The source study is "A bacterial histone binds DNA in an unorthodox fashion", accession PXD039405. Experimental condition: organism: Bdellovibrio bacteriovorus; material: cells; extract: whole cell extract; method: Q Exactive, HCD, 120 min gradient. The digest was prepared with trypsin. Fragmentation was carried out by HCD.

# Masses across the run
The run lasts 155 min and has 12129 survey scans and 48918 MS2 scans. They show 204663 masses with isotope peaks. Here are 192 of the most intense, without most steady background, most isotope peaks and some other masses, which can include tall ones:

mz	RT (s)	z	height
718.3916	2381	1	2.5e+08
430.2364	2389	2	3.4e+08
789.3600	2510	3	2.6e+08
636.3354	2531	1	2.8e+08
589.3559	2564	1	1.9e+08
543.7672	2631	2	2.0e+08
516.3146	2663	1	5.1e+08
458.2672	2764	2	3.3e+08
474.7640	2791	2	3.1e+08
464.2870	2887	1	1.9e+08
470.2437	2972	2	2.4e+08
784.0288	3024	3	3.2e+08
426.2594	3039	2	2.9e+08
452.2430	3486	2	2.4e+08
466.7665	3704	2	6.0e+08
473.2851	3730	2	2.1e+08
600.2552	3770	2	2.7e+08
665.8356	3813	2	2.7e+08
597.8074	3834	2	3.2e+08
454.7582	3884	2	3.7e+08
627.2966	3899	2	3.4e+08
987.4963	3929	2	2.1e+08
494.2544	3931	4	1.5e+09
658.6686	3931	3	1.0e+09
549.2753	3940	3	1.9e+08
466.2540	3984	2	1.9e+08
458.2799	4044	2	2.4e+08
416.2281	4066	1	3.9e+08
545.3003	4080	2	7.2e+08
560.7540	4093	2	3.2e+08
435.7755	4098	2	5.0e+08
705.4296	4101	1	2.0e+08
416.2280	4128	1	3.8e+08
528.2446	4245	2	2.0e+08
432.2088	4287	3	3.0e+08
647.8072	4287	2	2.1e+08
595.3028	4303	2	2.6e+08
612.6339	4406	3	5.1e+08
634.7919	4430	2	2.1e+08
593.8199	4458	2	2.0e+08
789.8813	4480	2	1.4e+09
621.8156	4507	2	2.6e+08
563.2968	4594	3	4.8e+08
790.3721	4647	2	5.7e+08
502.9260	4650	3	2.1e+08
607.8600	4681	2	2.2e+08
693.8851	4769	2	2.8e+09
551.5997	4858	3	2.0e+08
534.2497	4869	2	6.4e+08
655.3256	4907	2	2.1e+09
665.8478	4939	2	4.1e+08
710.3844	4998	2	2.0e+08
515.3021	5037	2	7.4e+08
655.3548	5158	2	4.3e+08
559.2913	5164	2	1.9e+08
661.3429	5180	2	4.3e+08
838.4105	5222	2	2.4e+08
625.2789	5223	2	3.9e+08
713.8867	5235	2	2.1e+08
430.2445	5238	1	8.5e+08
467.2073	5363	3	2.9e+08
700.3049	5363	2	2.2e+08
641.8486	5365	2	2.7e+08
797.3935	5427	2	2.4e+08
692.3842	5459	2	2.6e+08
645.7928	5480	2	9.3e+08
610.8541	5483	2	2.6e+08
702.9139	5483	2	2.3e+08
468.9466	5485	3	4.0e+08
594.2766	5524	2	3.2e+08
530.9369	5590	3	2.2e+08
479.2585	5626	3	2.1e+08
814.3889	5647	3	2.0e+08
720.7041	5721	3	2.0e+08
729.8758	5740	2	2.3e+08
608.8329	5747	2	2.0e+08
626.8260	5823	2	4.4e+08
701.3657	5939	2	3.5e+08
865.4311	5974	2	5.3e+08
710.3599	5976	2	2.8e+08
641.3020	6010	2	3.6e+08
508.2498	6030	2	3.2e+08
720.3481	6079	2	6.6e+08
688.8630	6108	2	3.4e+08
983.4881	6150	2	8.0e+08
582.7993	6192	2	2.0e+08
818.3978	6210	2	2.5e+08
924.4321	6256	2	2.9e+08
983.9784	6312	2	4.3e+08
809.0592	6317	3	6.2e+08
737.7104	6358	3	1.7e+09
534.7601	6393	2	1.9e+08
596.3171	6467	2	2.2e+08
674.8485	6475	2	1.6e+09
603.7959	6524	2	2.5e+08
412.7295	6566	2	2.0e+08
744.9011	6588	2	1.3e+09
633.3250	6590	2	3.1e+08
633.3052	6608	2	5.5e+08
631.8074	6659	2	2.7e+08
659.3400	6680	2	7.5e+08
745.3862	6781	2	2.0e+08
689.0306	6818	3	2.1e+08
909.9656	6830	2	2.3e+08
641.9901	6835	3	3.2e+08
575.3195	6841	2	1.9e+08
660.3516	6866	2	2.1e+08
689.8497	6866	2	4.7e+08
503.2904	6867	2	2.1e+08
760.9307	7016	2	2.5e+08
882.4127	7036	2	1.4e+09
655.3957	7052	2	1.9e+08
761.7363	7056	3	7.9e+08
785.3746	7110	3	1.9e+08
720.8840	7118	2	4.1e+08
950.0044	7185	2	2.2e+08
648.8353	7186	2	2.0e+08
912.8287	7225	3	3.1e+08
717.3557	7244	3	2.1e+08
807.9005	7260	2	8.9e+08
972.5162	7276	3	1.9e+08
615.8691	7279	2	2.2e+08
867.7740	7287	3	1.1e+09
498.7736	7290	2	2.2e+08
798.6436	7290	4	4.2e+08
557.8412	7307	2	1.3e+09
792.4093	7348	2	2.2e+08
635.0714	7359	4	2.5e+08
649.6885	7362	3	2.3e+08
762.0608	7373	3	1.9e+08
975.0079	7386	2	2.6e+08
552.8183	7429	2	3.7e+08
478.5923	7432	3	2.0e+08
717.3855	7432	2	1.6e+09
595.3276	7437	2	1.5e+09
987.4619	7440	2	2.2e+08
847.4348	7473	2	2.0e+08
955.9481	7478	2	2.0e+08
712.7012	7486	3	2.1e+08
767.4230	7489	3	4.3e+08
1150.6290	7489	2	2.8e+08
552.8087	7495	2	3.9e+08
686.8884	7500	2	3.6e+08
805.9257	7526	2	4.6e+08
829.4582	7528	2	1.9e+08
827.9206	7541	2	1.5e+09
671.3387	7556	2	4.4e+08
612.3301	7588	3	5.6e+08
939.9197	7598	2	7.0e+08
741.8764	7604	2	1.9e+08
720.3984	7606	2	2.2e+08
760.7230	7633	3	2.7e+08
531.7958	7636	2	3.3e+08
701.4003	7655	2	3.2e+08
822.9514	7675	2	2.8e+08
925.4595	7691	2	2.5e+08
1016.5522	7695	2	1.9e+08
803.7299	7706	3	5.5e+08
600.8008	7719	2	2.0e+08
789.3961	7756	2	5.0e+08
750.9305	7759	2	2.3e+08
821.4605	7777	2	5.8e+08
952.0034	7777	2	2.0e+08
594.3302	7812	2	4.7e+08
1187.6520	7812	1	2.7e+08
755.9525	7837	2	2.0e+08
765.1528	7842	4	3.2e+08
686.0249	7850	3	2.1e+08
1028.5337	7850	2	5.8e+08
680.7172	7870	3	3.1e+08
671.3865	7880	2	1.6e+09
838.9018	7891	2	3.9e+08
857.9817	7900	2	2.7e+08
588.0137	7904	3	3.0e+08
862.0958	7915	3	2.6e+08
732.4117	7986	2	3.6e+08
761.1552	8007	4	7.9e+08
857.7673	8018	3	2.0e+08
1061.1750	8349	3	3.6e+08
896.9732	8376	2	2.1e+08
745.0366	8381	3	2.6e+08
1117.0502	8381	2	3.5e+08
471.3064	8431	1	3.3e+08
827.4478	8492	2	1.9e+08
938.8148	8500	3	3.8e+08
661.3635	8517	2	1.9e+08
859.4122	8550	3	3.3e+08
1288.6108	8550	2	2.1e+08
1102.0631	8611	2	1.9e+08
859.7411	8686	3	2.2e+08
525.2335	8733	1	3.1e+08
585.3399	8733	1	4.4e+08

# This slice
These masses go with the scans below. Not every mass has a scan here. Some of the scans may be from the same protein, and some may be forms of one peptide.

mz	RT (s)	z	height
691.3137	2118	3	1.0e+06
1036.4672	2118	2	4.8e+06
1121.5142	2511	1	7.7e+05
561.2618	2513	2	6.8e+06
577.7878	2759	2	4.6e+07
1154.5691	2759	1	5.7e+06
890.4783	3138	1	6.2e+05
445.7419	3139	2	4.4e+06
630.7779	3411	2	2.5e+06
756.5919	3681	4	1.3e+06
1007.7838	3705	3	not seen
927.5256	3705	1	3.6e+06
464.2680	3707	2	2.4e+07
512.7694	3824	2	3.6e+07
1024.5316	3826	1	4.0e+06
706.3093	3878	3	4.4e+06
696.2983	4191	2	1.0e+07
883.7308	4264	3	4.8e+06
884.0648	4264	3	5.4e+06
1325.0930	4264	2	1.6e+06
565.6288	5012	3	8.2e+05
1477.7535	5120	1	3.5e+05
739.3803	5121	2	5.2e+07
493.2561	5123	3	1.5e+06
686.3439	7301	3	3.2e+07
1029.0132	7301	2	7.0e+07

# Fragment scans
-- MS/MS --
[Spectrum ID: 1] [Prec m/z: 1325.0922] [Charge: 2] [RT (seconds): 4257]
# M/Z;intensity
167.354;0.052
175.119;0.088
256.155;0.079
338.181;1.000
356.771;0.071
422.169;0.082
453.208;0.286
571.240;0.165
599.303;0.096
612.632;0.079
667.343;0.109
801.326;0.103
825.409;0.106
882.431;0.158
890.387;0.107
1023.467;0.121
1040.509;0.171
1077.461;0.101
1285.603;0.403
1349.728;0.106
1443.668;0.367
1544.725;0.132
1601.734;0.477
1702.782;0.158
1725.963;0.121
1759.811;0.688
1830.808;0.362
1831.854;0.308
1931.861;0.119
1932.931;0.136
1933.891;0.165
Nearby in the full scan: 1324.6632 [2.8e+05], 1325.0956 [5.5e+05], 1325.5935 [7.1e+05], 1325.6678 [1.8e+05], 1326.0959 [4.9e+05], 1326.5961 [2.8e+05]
Candidate: VEDSGTETAGTGTGTGSTGTGGTTIDYR, high
Protein: Uncharacterized protein (Bd2212, Q6ML11)
Peak annotations: 338.181 (y2), 1759.811 (y19), 1601.734 (y17), 1285.603 (y13), 1443.668 (y15), 453.208 (y3), 1040.509 (y10), 571.240 (b6-H2O), 882.431 (y8), 1702.782 (y18), 1544.725 (y16), 1023.467 (y10-NH3), 1931.861 (y21), 667.343 (y5), 890.387 (b9), 825.409 (y7), 801.326 (b8-H2O), 175.119 (y1)

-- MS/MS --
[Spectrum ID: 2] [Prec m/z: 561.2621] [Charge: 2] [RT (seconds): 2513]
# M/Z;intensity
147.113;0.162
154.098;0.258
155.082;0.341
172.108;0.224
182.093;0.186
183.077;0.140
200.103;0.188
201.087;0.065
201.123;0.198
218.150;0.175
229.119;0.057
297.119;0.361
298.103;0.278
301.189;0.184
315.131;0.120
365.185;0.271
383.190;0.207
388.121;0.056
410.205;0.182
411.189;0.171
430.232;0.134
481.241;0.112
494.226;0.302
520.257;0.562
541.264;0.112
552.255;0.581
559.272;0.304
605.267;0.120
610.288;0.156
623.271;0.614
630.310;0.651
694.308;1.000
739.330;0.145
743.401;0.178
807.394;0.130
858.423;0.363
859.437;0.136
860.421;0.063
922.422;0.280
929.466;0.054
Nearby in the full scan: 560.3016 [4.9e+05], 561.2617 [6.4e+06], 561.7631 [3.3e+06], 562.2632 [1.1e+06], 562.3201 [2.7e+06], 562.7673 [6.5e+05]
Candidate: QADLAEEM[Oxidation]AK, high
Protein: Uncharacterized protein (Bd2212, Q6ML11)
Peak annotations: 694.308 (y6), 630.310 (y6-CH4SO), 623.271 (y5), 552.255 (precursor-H2O^2), 858.423 (y8-CH4SO), 297.119 (b3-H2O), 559.272 (y5-CH4SO), 494.226 (y4), 922.422 (y8), 298.103 (b3-NH3), 365.185 (y3), 172.108 (a2), 201.123 (y2-NH3), 200.103 (b2), 182.093 (b2-H2O), 301.189 (y3-CH4SO), 410.205 (b4-H2O), 218.150 (y2), 411.189 (b4-NH3), 147.113 (y1), 610.288 (b6-H2O), 739.330 (b7-H2O), 183.077 (b2-NH3), 430.232 (y4-CH4SO), 807.394 (y7), 605.267 (y5-H2O), 315.131 (b3), 481.241 (b5-H2O), 201.087 (int. AE), 229.119 (int. DL)

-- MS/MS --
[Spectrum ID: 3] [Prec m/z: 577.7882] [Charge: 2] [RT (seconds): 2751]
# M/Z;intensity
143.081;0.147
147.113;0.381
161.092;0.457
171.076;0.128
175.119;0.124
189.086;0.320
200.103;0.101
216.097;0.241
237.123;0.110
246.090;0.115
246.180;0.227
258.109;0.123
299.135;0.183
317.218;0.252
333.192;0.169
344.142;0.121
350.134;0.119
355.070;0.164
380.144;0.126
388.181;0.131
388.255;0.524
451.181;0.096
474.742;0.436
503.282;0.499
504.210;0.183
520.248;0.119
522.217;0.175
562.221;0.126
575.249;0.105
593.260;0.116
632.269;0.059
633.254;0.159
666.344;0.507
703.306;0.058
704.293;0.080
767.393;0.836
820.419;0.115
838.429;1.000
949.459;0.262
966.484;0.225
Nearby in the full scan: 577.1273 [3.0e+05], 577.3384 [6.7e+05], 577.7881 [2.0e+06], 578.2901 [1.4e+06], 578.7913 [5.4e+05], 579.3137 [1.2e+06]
Candidate: TSQATYDAAVK, high
Protein: Uncharacterized protein (Bd2212, Q6ML11)
Peak annotations: 838.429 (y8), 767.393 (y7), 388.255 (y4), 666.344 (y6), 503.282 (y5), 161.092 (a2), 474.742 (y9-H2O^2), 147.113 (y1), 189.086 (b2), 949.459 (y9-NH3), 317.218 (y3), 216.097 (int. SQ), 246.180 (y2), 966.484 (y9), 299.135 (b3-H2O), 143.081 (int. AA), 388.181 (b4), 171.076 (b2-H2O), 380.144 (int. TYD), 258.109 (int. DAA), 350.134 (int. YDA), 820.419 (y8-H2O), 200.103 (int. QA), 451.181 (int. ATYD)

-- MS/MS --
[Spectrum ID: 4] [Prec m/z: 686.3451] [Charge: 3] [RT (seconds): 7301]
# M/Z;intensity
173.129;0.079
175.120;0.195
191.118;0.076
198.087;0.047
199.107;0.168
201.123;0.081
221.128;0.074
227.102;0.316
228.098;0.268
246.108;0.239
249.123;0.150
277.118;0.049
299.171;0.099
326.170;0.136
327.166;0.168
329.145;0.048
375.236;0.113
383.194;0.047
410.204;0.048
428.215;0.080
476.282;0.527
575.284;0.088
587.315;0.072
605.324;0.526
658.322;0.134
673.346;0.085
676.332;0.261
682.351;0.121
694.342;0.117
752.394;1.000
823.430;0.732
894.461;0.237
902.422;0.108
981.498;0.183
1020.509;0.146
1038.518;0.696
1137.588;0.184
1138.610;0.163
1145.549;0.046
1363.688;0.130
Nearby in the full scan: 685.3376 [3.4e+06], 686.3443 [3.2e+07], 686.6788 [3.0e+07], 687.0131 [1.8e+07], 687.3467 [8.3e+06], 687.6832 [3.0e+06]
Candidate: SGTVTFTPEVGSAAFETSLR, high
Protein: Uncharacterized protein (Bd2212, Q6ML11)
Peak annotations: 752.394 (y6), 823.430 (y7), 1038.518 (y10), 476.282 (y4), 605.324 (y5), 227.102 (int. PE), 228.098 (b3-H2O), 676.332 (b7-H2O), 246.108 (b3), 894.461 (y8), 175.120 (y1), 1137.588 (y11), 981.498 (y9), 199.107 (int. TP), 327.166 (b4-H2O), 249.123 (int. TF), 1020.509 (y10-H2O), 326.170 (int. PEV), 1363.688 (y13), 682.351 (y13^2), 694.342 (b7), 375.236 (y3), 902.422 (b9-H2O), 575.284 (b6-H2O), 673.346 (y13-H2O^2), 201.123 (int. TV), 428.215 (b5-H2O), 173.129 (int. TV-CO), 221.128 (int. TF-CO), 587.315 (y5-H2O), 277.118 (int. FE), 383.194 (int. PEVG), 1145.549 (b12-H2O)

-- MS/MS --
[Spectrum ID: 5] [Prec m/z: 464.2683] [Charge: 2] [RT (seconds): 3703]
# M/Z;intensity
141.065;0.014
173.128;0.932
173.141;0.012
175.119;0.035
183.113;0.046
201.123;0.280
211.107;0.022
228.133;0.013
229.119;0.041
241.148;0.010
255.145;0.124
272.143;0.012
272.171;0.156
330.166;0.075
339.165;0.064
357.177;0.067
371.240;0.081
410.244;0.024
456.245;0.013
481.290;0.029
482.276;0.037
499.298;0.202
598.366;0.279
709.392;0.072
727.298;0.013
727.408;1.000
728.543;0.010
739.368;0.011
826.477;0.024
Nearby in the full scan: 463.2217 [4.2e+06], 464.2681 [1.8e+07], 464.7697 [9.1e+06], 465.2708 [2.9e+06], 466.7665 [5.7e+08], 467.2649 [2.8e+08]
Candidate: TVEVQVPR, high
Protein: Uncharacterized protein (Bd2212, Q6ML11)
Peak annotations: 727.408 (y6), 173.128 (a2), 201.123 (b2), 598.366 (y5), 499.298 (y4), 272.171 (y2), 255.145 (y2-NH3), 371.240 (y3), 330.166 (b3), 709.392 (y6-H2O), 357.177 (int. EVQ), 339.165 (int. EVQ-H2O), 183.113 (b2-H2O), 229.119 (int. VE), 482.276 (y4-NH3), 175.119 (y1), 481.290 (y4-H2O), 826.477 (y7), 211.107 (int. VE-H2O), 228.133 (int. VQ), 456.245 (int. VEVQ)

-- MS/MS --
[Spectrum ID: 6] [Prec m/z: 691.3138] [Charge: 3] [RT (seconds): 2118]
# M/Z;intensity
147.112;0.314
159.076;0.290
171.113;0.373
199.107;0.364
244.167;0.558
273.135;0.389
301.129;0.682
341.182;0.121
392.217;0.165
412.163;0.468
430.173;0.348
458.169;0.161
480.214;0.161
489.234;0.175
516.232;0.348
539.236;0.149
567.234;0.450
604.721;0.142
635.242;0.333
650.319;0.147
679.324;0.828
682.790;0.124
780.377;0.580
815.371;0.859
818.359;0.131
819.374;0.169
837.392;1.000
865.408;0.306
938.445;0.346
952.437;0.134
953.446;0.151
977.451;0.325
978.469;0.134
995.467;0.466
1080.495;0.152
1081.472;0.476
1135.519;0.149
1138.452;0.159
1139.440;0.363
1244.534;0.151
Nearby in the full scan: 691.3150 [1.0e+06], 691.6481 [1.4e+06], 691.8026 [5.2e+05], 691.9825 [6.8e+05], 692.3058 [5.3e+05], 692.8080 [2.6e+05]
Candidate: PTSTESGTGTGTGTGTGTESGTK, fairly high
Protein: Uncharacterized protein (Bd2212, Q6ML11)
Peak annotations: 837.392 (y9), 679.324 (y7), 780.377 (y8), 995.467 (y11), 171.113 (a2), 199.107 (b2), 516.232 (b5), 938.445 (y10), 977.451 (y11-H2O), 147.112 (y1), 159.076 (int. GT), 489.234 (y11-H2O^2), 819.374 (y9-H2O), 392.217 (y4), 1135.519 (y13-H2O), 818.359 (b9)

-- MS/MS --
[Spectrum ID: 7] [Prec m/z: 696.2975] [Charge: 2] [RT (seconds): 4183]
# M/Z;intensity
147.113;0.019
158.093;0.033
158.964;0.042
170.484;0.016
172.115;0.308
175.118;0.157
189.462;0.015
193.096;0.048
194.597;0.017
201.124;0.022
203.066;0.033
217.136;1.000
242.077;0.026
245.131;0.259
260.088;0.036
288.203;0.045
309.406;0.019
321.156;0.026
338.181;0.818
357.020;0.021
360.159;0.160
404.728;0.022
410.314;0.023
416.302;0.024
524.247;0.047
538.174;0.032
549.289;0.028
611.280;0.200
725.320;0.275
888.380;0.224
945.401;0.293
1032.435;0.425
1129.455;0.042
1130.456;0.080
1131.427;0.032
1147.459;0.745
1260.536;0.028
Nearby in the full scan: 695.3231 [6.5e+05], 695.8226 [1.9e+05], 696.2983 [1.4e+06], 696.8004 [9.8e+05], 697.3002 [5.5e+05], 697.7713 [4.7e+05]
Candidate: MLDSGYNSADYR, high
Protein: Uncharacterized protein (Bd2212, Q6ML11)
Peak annotations: 217.136 (a2), 338.181 (y2), 1147.459 (y10), 1032.435 (y9), 945.401 (y8), 725.320 (y6), 245.131 (b2), 888.380 (y7), 611.280 (y5), 360.159 (b3), 175.118 (y1), 524.247 (y4), 1129.455 (y10-H2O), 260.088 (int. DSG), 203.066 (int. DS), 158.093 (y1-NH3), 1260.536 (y11), 321.156 (y2-NH3), 242.077 (int. DSG-H2O)

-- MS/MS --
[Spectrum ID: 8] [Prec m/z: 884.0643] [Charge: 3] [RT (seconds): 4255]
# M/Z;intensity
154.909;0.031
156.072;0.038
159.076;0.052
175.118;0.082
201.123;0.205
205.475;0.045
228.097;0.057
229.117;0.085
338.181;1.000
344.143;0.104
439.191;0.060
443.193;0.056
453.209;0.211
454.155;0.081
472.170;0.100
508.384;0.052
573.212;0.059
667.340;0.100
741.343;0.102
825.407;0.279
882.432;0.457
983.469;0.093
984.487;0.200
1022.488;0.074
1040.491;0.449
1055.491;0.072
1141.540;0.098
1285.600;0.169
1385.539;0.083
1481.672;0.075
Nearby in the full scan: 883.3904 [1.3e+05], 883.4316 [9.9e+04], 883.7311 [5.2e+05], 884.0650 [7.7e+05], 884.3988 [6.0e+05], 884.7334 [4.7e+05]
Candidate: VEDSGTETAGTGTGTGSTGTGGTTIDYR isolated at M+1, fairly high
Protein: Uncharacterized protein (Bd2212, Q6ML11)
Peak annotations: 338.181 (y2), 882.432 (y8), 1040.491 (y10), 825.407 (y7), 453.209 (y3), 201.123 (a2), 1285.600 (y13), 344.143 (b3), 667.340 (y5), 1141.540 (y11), 983.469 (y9), 229.117 (b2), 175.118 (y1), 1022.488 (y10-H2O), 159.076 (int. GT)

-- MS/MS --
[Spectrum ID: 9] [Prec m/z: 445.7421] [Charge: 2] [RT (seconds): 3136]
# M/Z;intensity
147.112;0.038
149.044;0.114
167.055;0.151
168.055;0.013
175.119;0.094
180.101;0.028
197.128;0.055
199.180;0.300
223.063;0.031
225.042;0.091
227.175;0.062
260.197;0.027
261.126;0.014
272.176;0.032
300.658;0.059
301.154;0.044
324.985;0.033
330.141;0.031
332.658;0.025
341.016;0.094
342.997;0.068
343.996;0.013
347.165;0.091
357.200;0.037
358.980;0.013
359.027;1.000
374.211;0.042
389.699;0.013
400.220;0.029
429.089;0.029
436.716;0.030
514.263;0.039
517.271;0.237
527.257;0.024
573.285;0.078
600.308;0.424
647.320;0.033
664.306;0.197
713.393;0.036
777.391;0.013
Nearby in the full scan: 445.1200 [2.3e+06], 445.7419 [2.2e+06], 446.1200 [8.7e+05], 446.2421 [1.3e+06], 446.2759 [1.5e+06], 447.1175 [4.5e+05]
Candidate: LIM[Oxidation]AVGDR, high
Protein: Uncharacterized protein (Bd2212, Q6ML11)
Peak annotations: 600.308 (y6-CH4SO), 199.180 (a2), 517.271 (y5), 664.306 (y6), 175.119 (y1), 347.165 (y3), 227.175 (b2), 300.658 (y6-CH4SO^2), 374.211 (b3), 713.393 (y7-CH4SO), 330.141 (y3-NH3), 332.658 (y6^2), 777.391 (y7)

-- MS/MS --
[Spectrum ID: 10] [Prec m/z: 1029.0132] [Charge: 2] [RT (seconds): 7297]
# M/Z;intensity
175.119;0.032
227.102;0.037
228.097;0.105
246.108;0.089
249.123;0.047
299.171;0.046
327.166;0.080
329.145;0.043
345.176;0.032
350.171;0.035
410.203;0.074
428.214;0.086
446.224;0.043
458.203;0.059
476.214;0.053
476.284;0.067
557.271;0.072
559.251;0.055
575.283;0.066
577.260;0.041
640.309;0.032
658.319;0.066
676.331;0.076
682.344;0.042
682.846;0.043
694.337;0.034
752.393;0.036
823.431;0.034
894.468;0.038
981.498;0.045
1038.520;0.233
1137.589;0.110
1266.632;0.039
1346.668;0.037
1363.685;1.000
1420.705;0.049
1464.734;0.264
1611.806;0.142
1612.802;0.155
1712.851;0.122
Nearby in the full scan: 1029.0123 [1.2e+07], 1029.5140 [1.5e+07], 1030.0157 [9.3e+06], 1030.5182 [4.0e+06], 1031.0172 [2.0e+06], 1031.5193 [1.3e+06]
Same neutral mass as scan 4, in a different charge state and at about the same time. Recurring here: that scan's y6, y7, y8, y9, y10, y11, y13 and y13^2.
Candidate: SGTVTFTPEVGSAAFETSLR, high
Protein: Uncharacterized protein (Bd2212, Q6ML11)
Peak annotations: 1363.685 (y13), 1464.734 (y14), 1038.520 (y10), 1612.802 (y15+i), 1611.806 (y15), 1712.851 (y16), 1137.589 (y11), 228.097 (b3-H2O), 246.108 (b3), 428.214 (b5-H2O), 327.166 (b4-H2O), 676.331 (b7-H2O), 476.284 (y4), 575.283 (b6-H2O), 249.123 (int. TF), 981.498 (y9), 446.224 (b5), 682.846 (y13^2+i), 682.344 (y13^2), 1266.632 (y12), 894.468 (y8), 227.102 (int. PE), 1346.668 (y13-NH3), 752.393 (y6), 350.171 (int. TFT), 823.431 (y7), 694.337 (b7), 345.176 (b4), 175.119 (y1)

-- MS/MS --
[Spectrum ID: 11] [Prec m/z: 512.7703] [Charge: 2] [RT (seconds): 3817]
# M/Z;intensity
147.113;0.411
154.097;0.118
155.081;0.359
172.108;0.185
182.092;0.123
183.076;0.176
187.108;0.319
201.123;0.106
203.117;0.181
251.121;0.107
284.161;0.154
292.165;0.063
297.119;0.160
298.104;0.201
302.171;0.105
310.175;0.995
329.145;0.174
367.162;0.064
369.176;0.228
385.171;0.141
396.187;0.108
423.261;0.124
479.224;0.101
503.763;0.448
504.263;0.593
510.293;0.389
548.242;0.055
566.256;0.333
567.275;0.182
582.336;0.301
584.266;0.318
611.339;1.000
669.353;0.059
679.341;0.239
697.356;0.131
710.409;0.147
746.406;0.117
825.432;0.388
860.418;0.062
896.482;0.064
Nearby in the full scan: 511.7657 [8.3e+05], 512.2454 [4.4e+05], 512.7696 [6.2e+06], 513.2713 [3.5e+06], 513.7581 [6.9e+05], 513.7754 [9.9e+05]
Candidate: QADVTSIYK, high
Protein: Uncharacterized protein (Bd2212, Q6ML11)
Peak annotations: 611.339 (y5), 310.175 (y2), 503.763 (precursor-H2O^2), 147.113 (y1), 510.293 (y4), 825.432 (y7), 584.266 (b6-H2O), 298.104 (b3-NH3), 172.108 (a2), 183.076 (b2-NH3), 297.119 (b3-H2O), 284.161 (int. TSI-H2O), 710.409 (y6), 697.356 (b7-H2O), 423.261 (y3), 182.092 (b2-H2O), 396.187 (b4-H2O), 201.123 (int. VT), 302.171 (int. TSI), 896.482 (y8), 292.165 (y2-H2O), 860.418 (b8-H2O)

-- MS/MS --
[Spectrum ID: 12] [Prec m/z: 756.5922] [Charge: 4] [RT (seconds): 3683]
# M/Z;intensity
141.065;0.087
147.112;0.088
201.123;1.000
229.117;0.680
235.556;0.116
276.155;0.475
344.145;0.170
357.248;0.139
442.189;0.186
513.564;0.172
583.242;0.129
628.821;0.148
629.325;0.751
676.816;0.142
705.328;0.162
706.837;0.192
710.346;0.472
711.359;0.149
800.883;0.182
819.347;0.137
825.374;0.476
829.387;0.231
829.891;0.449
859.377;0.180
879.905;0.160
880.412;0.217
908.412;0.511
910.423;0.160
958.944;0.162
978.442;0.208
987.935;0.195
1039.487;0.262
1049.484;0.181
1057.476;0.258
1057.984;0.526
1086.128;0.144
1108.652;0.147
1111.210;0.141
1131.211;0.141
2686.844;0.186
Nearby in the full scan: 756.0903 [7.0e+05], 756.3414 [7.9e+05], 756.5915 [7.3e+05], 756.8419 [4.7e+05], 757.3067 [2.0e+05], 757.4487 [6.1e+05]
Candidate: VEDSGTETAGTGTGTGSTGTGGTTIDYRDEK isolated at M+2, fairly high
Protein: Uncharacterized protein (Bd2212, Q6ML11)
Peak annotations: 201.123 (a2), 229.117 (b2), 1057.984 (y22-NH3^2), 908.412 (y18^2), 825.374 (y6), 276.155 (y2), 710.346 (y5), 829.891 (y16^2+i), 1057.476 (y22-H2O^2), 829.387 (y16^2), 880.412 (y17^2+i), 978.442 (y20-H2O^2), 706.837 (y13^2), 800.883 (y15^2), 344.145 (b3), 958.944 (y19^2), 879.905 (y17^2), 819.347 (b8), 147.112 (y1)

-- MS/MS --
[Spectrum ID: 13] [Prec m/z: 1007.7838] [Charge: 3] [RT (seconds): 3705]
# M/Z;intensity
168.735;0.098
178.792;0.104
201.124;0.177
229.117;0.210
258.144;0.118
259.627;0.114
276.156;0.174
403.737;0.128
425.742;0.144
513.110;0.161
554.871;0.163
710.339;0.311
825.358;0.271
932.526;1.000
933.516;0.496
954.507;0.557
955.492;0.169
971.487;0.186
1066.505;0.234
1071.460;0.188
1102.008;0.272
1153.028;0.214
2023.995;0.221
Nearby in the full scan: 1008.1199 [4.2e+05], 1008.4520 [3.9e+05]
Candidate: VEDSGTETAGTGTGTGSTGTGGTTIDYRDEK, low
Protein: Uncharacterized protein (Bd2212, Q6ML11), if the peptide is right
Peak annotations: 710.339 (y5), 1102.008 (y23^2), 825.358 (y6), 1066.505 (y22^2), 229.117 (b2), 201.124 (a2), 276.156 (y2), 258.144 (y2-H2O)

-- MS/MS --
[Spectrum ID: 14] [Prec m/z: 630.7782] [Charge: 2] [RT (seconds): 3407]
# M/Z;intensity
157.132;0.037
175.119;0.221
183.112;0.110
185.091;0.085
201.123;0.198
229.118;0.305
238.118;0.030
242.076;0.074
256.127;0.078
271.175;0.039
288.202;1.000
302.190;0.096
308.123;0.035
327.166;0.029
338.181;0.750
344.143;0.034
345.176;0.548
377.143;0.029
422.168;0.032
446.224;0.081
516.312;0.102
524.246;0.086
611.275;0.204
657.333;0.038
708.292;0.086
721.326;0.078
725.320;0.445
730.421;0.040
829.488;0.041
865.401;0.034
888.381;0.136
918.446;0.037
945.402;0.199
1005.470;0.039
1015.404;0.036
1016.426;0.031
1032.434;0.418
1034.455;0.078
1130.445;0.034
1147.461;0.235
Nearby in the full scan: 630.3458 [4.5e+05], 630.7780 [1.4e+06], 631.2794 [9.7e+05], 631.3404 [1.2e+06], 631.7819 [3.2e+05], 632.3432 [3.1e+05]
Compared with scan 7, the neutral mass is about 131.04 Da lighter. Shared peaks include that scan's y2, y4, y5, y6, y7, y8, y9 and y10. Shifted by that mass: scan 7's b3 to 229.118 (b2 here).
Candidate: LDSGYNSADYR, high
Protein: Uncharacterized protein (Bd2212, Q6ML11)
Peak annotations: 338.181 (y2), 725.320 (y6), 1032.434 (y9), 229.118 (b2), 1147.461 (y10), 175.119 (y1), 611.275 (y5), 945.402 (y8), 201.123 (a2), 888.381 (y7), 524.246 (y4), 708.292 (y6-NH3), 1015.404 (y9-NH3), 308.123 (int. SGY), 1130.445 (y10-NH3), 422.168 (int. SGYN)

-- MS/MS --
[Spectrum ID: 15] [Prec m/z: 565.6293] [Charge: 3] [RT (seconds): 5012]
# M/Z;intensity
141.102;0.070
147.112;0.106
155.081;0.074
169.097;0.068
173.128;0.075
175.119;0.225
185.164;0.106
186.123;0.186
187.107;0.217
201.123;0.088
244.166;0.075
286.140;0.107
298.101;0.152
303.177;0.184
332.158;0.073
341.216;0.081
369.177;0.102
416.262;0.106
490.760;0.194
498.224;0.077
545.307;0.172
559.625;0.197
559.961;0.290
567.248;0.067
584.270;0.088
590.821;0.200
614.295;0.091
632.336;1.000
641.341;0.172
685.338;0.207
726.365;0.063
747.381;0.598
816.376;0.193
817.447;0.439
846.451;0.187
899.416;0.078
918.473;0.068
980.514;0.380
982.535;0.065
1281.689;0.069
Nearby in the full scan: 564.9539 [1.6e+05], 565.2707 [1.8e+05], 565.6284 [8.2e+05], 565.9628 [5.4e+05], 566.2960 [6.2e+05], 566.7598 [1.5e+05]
Against scan 11, the neutral mass is about 670.34 Da heavier. Moved by the same mass: that scan's y1 to 817.447 (y7 here), y2 to 980.514 (y8 here), y5 to 1281.689 (y11 here).
Candidate: QADVTSIYK[Carbamidomethyl]SELGAR, medium
Protein: Uncharacterized protein (Bd2212, Q6ML11), if the peptide is right
Peak annotations: 632.336 (y6), 817.447 (y7), 980.514 (y8), 559.961 (precursor-NH3^3), 175.119 (y1), 590.821 (y10^2), 559.625 (precursor-H2O^3), 490.760 (y8^2), 303.177 (y3), 545.307 (y5), 641.341 (y11^2), 298.101 (b3-NH3), 286.140 (int. ADV), 416.262 (y4), 584.270 (b6-H2O), 201.123 (int. VT), 498.224 (b5-NH3), 173.128 (int. VT-CO), 1281.689 (y11)

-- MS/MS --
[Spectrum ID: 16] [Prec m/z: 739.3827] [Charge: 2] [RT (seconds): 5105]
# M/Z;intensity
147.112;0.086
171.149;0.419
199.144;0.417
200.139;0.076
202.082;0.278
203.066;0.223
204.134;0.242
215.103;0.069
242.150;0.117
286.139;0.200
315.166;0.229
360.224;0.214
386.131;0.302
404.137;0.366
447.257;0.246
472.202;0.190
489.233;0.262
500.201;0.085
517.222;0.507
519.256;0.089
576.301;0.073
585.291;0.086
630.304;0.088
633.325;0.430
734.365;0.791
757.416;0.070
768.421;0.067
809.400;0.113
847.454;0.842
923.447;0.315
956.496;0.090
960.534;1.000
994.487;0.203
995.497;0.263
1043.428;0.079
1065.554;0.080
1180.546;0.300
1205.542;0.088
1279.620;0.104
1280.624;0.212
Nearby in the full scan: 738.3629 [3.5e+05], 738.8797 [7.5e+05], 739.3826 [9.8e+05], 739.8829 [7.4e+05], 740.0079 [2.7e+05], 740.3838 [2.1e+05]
Candidate: SDSNILITGESGVGK isolated at M+1, fairly high
Protein: NtrC family transcriptional regulator (Bd1891, Q6MLW2)
Peak annotations: 960.534 (y10), 847.454 (y9), 734.365 (y8), 517.222 (b5), 633.325 (y7), 404.137 (b4), 386.131 (b4-H2O), 202.082 (int. SN), 489.233 (a5), 447.257 (y5), 204.134 (y2), 315.166 (int. SNI), 203.066 (b2), 360.224 (y4), 630.304 (b6), 147.112 (y1), 500.201 (b5-NH3), 576.301 (y6)

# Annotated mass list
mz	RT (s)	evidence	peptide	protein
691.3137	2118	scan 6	PTSTESGTGTGTGTGTGTESGTK	Uncharacterized protein (Q6ML11)
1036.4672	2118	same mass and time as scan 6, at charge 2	PTSTESGTGTGTGTGTGTESGTK	Uncharacterized protein (Q6ML11)
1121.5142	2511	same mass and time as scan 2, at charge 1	QADLAEEM[Oxidation]AK	Uncharacterized protein (Q6ML11)
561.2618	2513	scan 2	QADLAEEM[Oxidation]AK	Uncharacterized protein (Q6ML11)
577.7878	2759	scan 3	TSQATYDAAVK	Uncharacterized protein (Q6ML11)
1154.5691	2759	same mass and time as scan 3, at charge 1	TSQATYDAAVK	Uncharacterized protein (Q6ML11)
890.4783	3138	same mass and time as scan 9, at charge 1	LIM[Oxidation]AVGDR	Uncharacterized protein (Q6ML11)
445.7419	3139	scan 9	LIM[Oxidation]AVGDR	Uncharacterized protein (Q6ML11)
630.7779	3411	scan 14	LDSGYNSADYR	Uncharacterized protein (Q6ML11)
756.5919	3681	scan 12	VEDSGTETAGTGTGTGSTGTGGTTIDYRDEK isolated at M+2	Uncharacterized protein (Q6ML11)
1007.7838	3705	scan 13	VEDSGTETAGTGTGTGSTGTGGTTIDYRDEK (uncertain)	Uncharacterized protein (Q6ML11), if the peptide is right
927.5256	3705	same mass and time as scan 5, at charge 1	TVEVQVPR	Uncharacterized protein (Q6ML11)
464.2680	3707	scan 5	TVEVQVPR	Uncharacterized protein (Q6ML11)
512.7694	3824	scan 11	QADVTSIYK	Uncharacterized protein (Q6ML11)
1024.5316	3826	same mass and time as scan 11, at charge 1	QADVTSIYK	Uncharacterized protein (Q6ML11)
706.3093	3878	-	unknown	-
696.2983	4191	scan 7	MLDSGYNSADYR	Uncharacterized protein (Q6ML11)
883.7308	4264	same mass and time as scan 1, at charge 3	VEDSGTETAGTGTGTGSTGTGGTTIDYR	Uncharacterized protein (Q6ML11)
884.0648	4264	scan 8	VEDSGTETAGTGTGTGSTGTGGTTIDYR isolated at M+1	Uncharacterized protein (Q6ML11)
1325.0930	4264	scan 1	VEDSGTETAGTGTGTGSTGTGGTTIDYR	Uncharacterized protein (Q6ML11)
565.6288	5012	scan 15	QADVTSIYK[Carbamidomethyl]SELGAR (uncertain)	Uncharacterized protein (Q6ML11), if the peptide is right
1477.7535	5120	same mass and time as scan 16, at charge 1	SDSNILITGESGVGK isolated at M+1	NtrC family transcriptional regulator (Q6MLW2)
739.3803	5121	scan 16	SDSNILITGESGVGK isolated at M+1	NtrC family transcriptional regulator (Q6MLW2)
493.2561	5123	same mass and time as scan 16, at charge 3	SDSNILITGESGVGK isolated at M+1	NtrC family transcriptional regulator (Q6MLW2)
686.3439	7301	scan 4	SGTVTFTPEVGSAAFETSLR	Uncharacterized protein (Q6ML11)
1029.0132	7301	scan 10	SGTVTFTPEVGSAAFETSLR	Uncharacterized protein (Q6ML11)

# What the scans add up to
- Scans 1, 2, 3, 4, 5, 6, 7, 8, 9, 10, 11, 12 and 14: 11 peptides of Uncharacterized protein (Bd2212, Q6ML11). These scans cover residues 388-396, 403-414, 456-491, 496-506, 526-535, 539-561 and 572-602 of its 995 residues. Scans 13 and 15 may belong here too.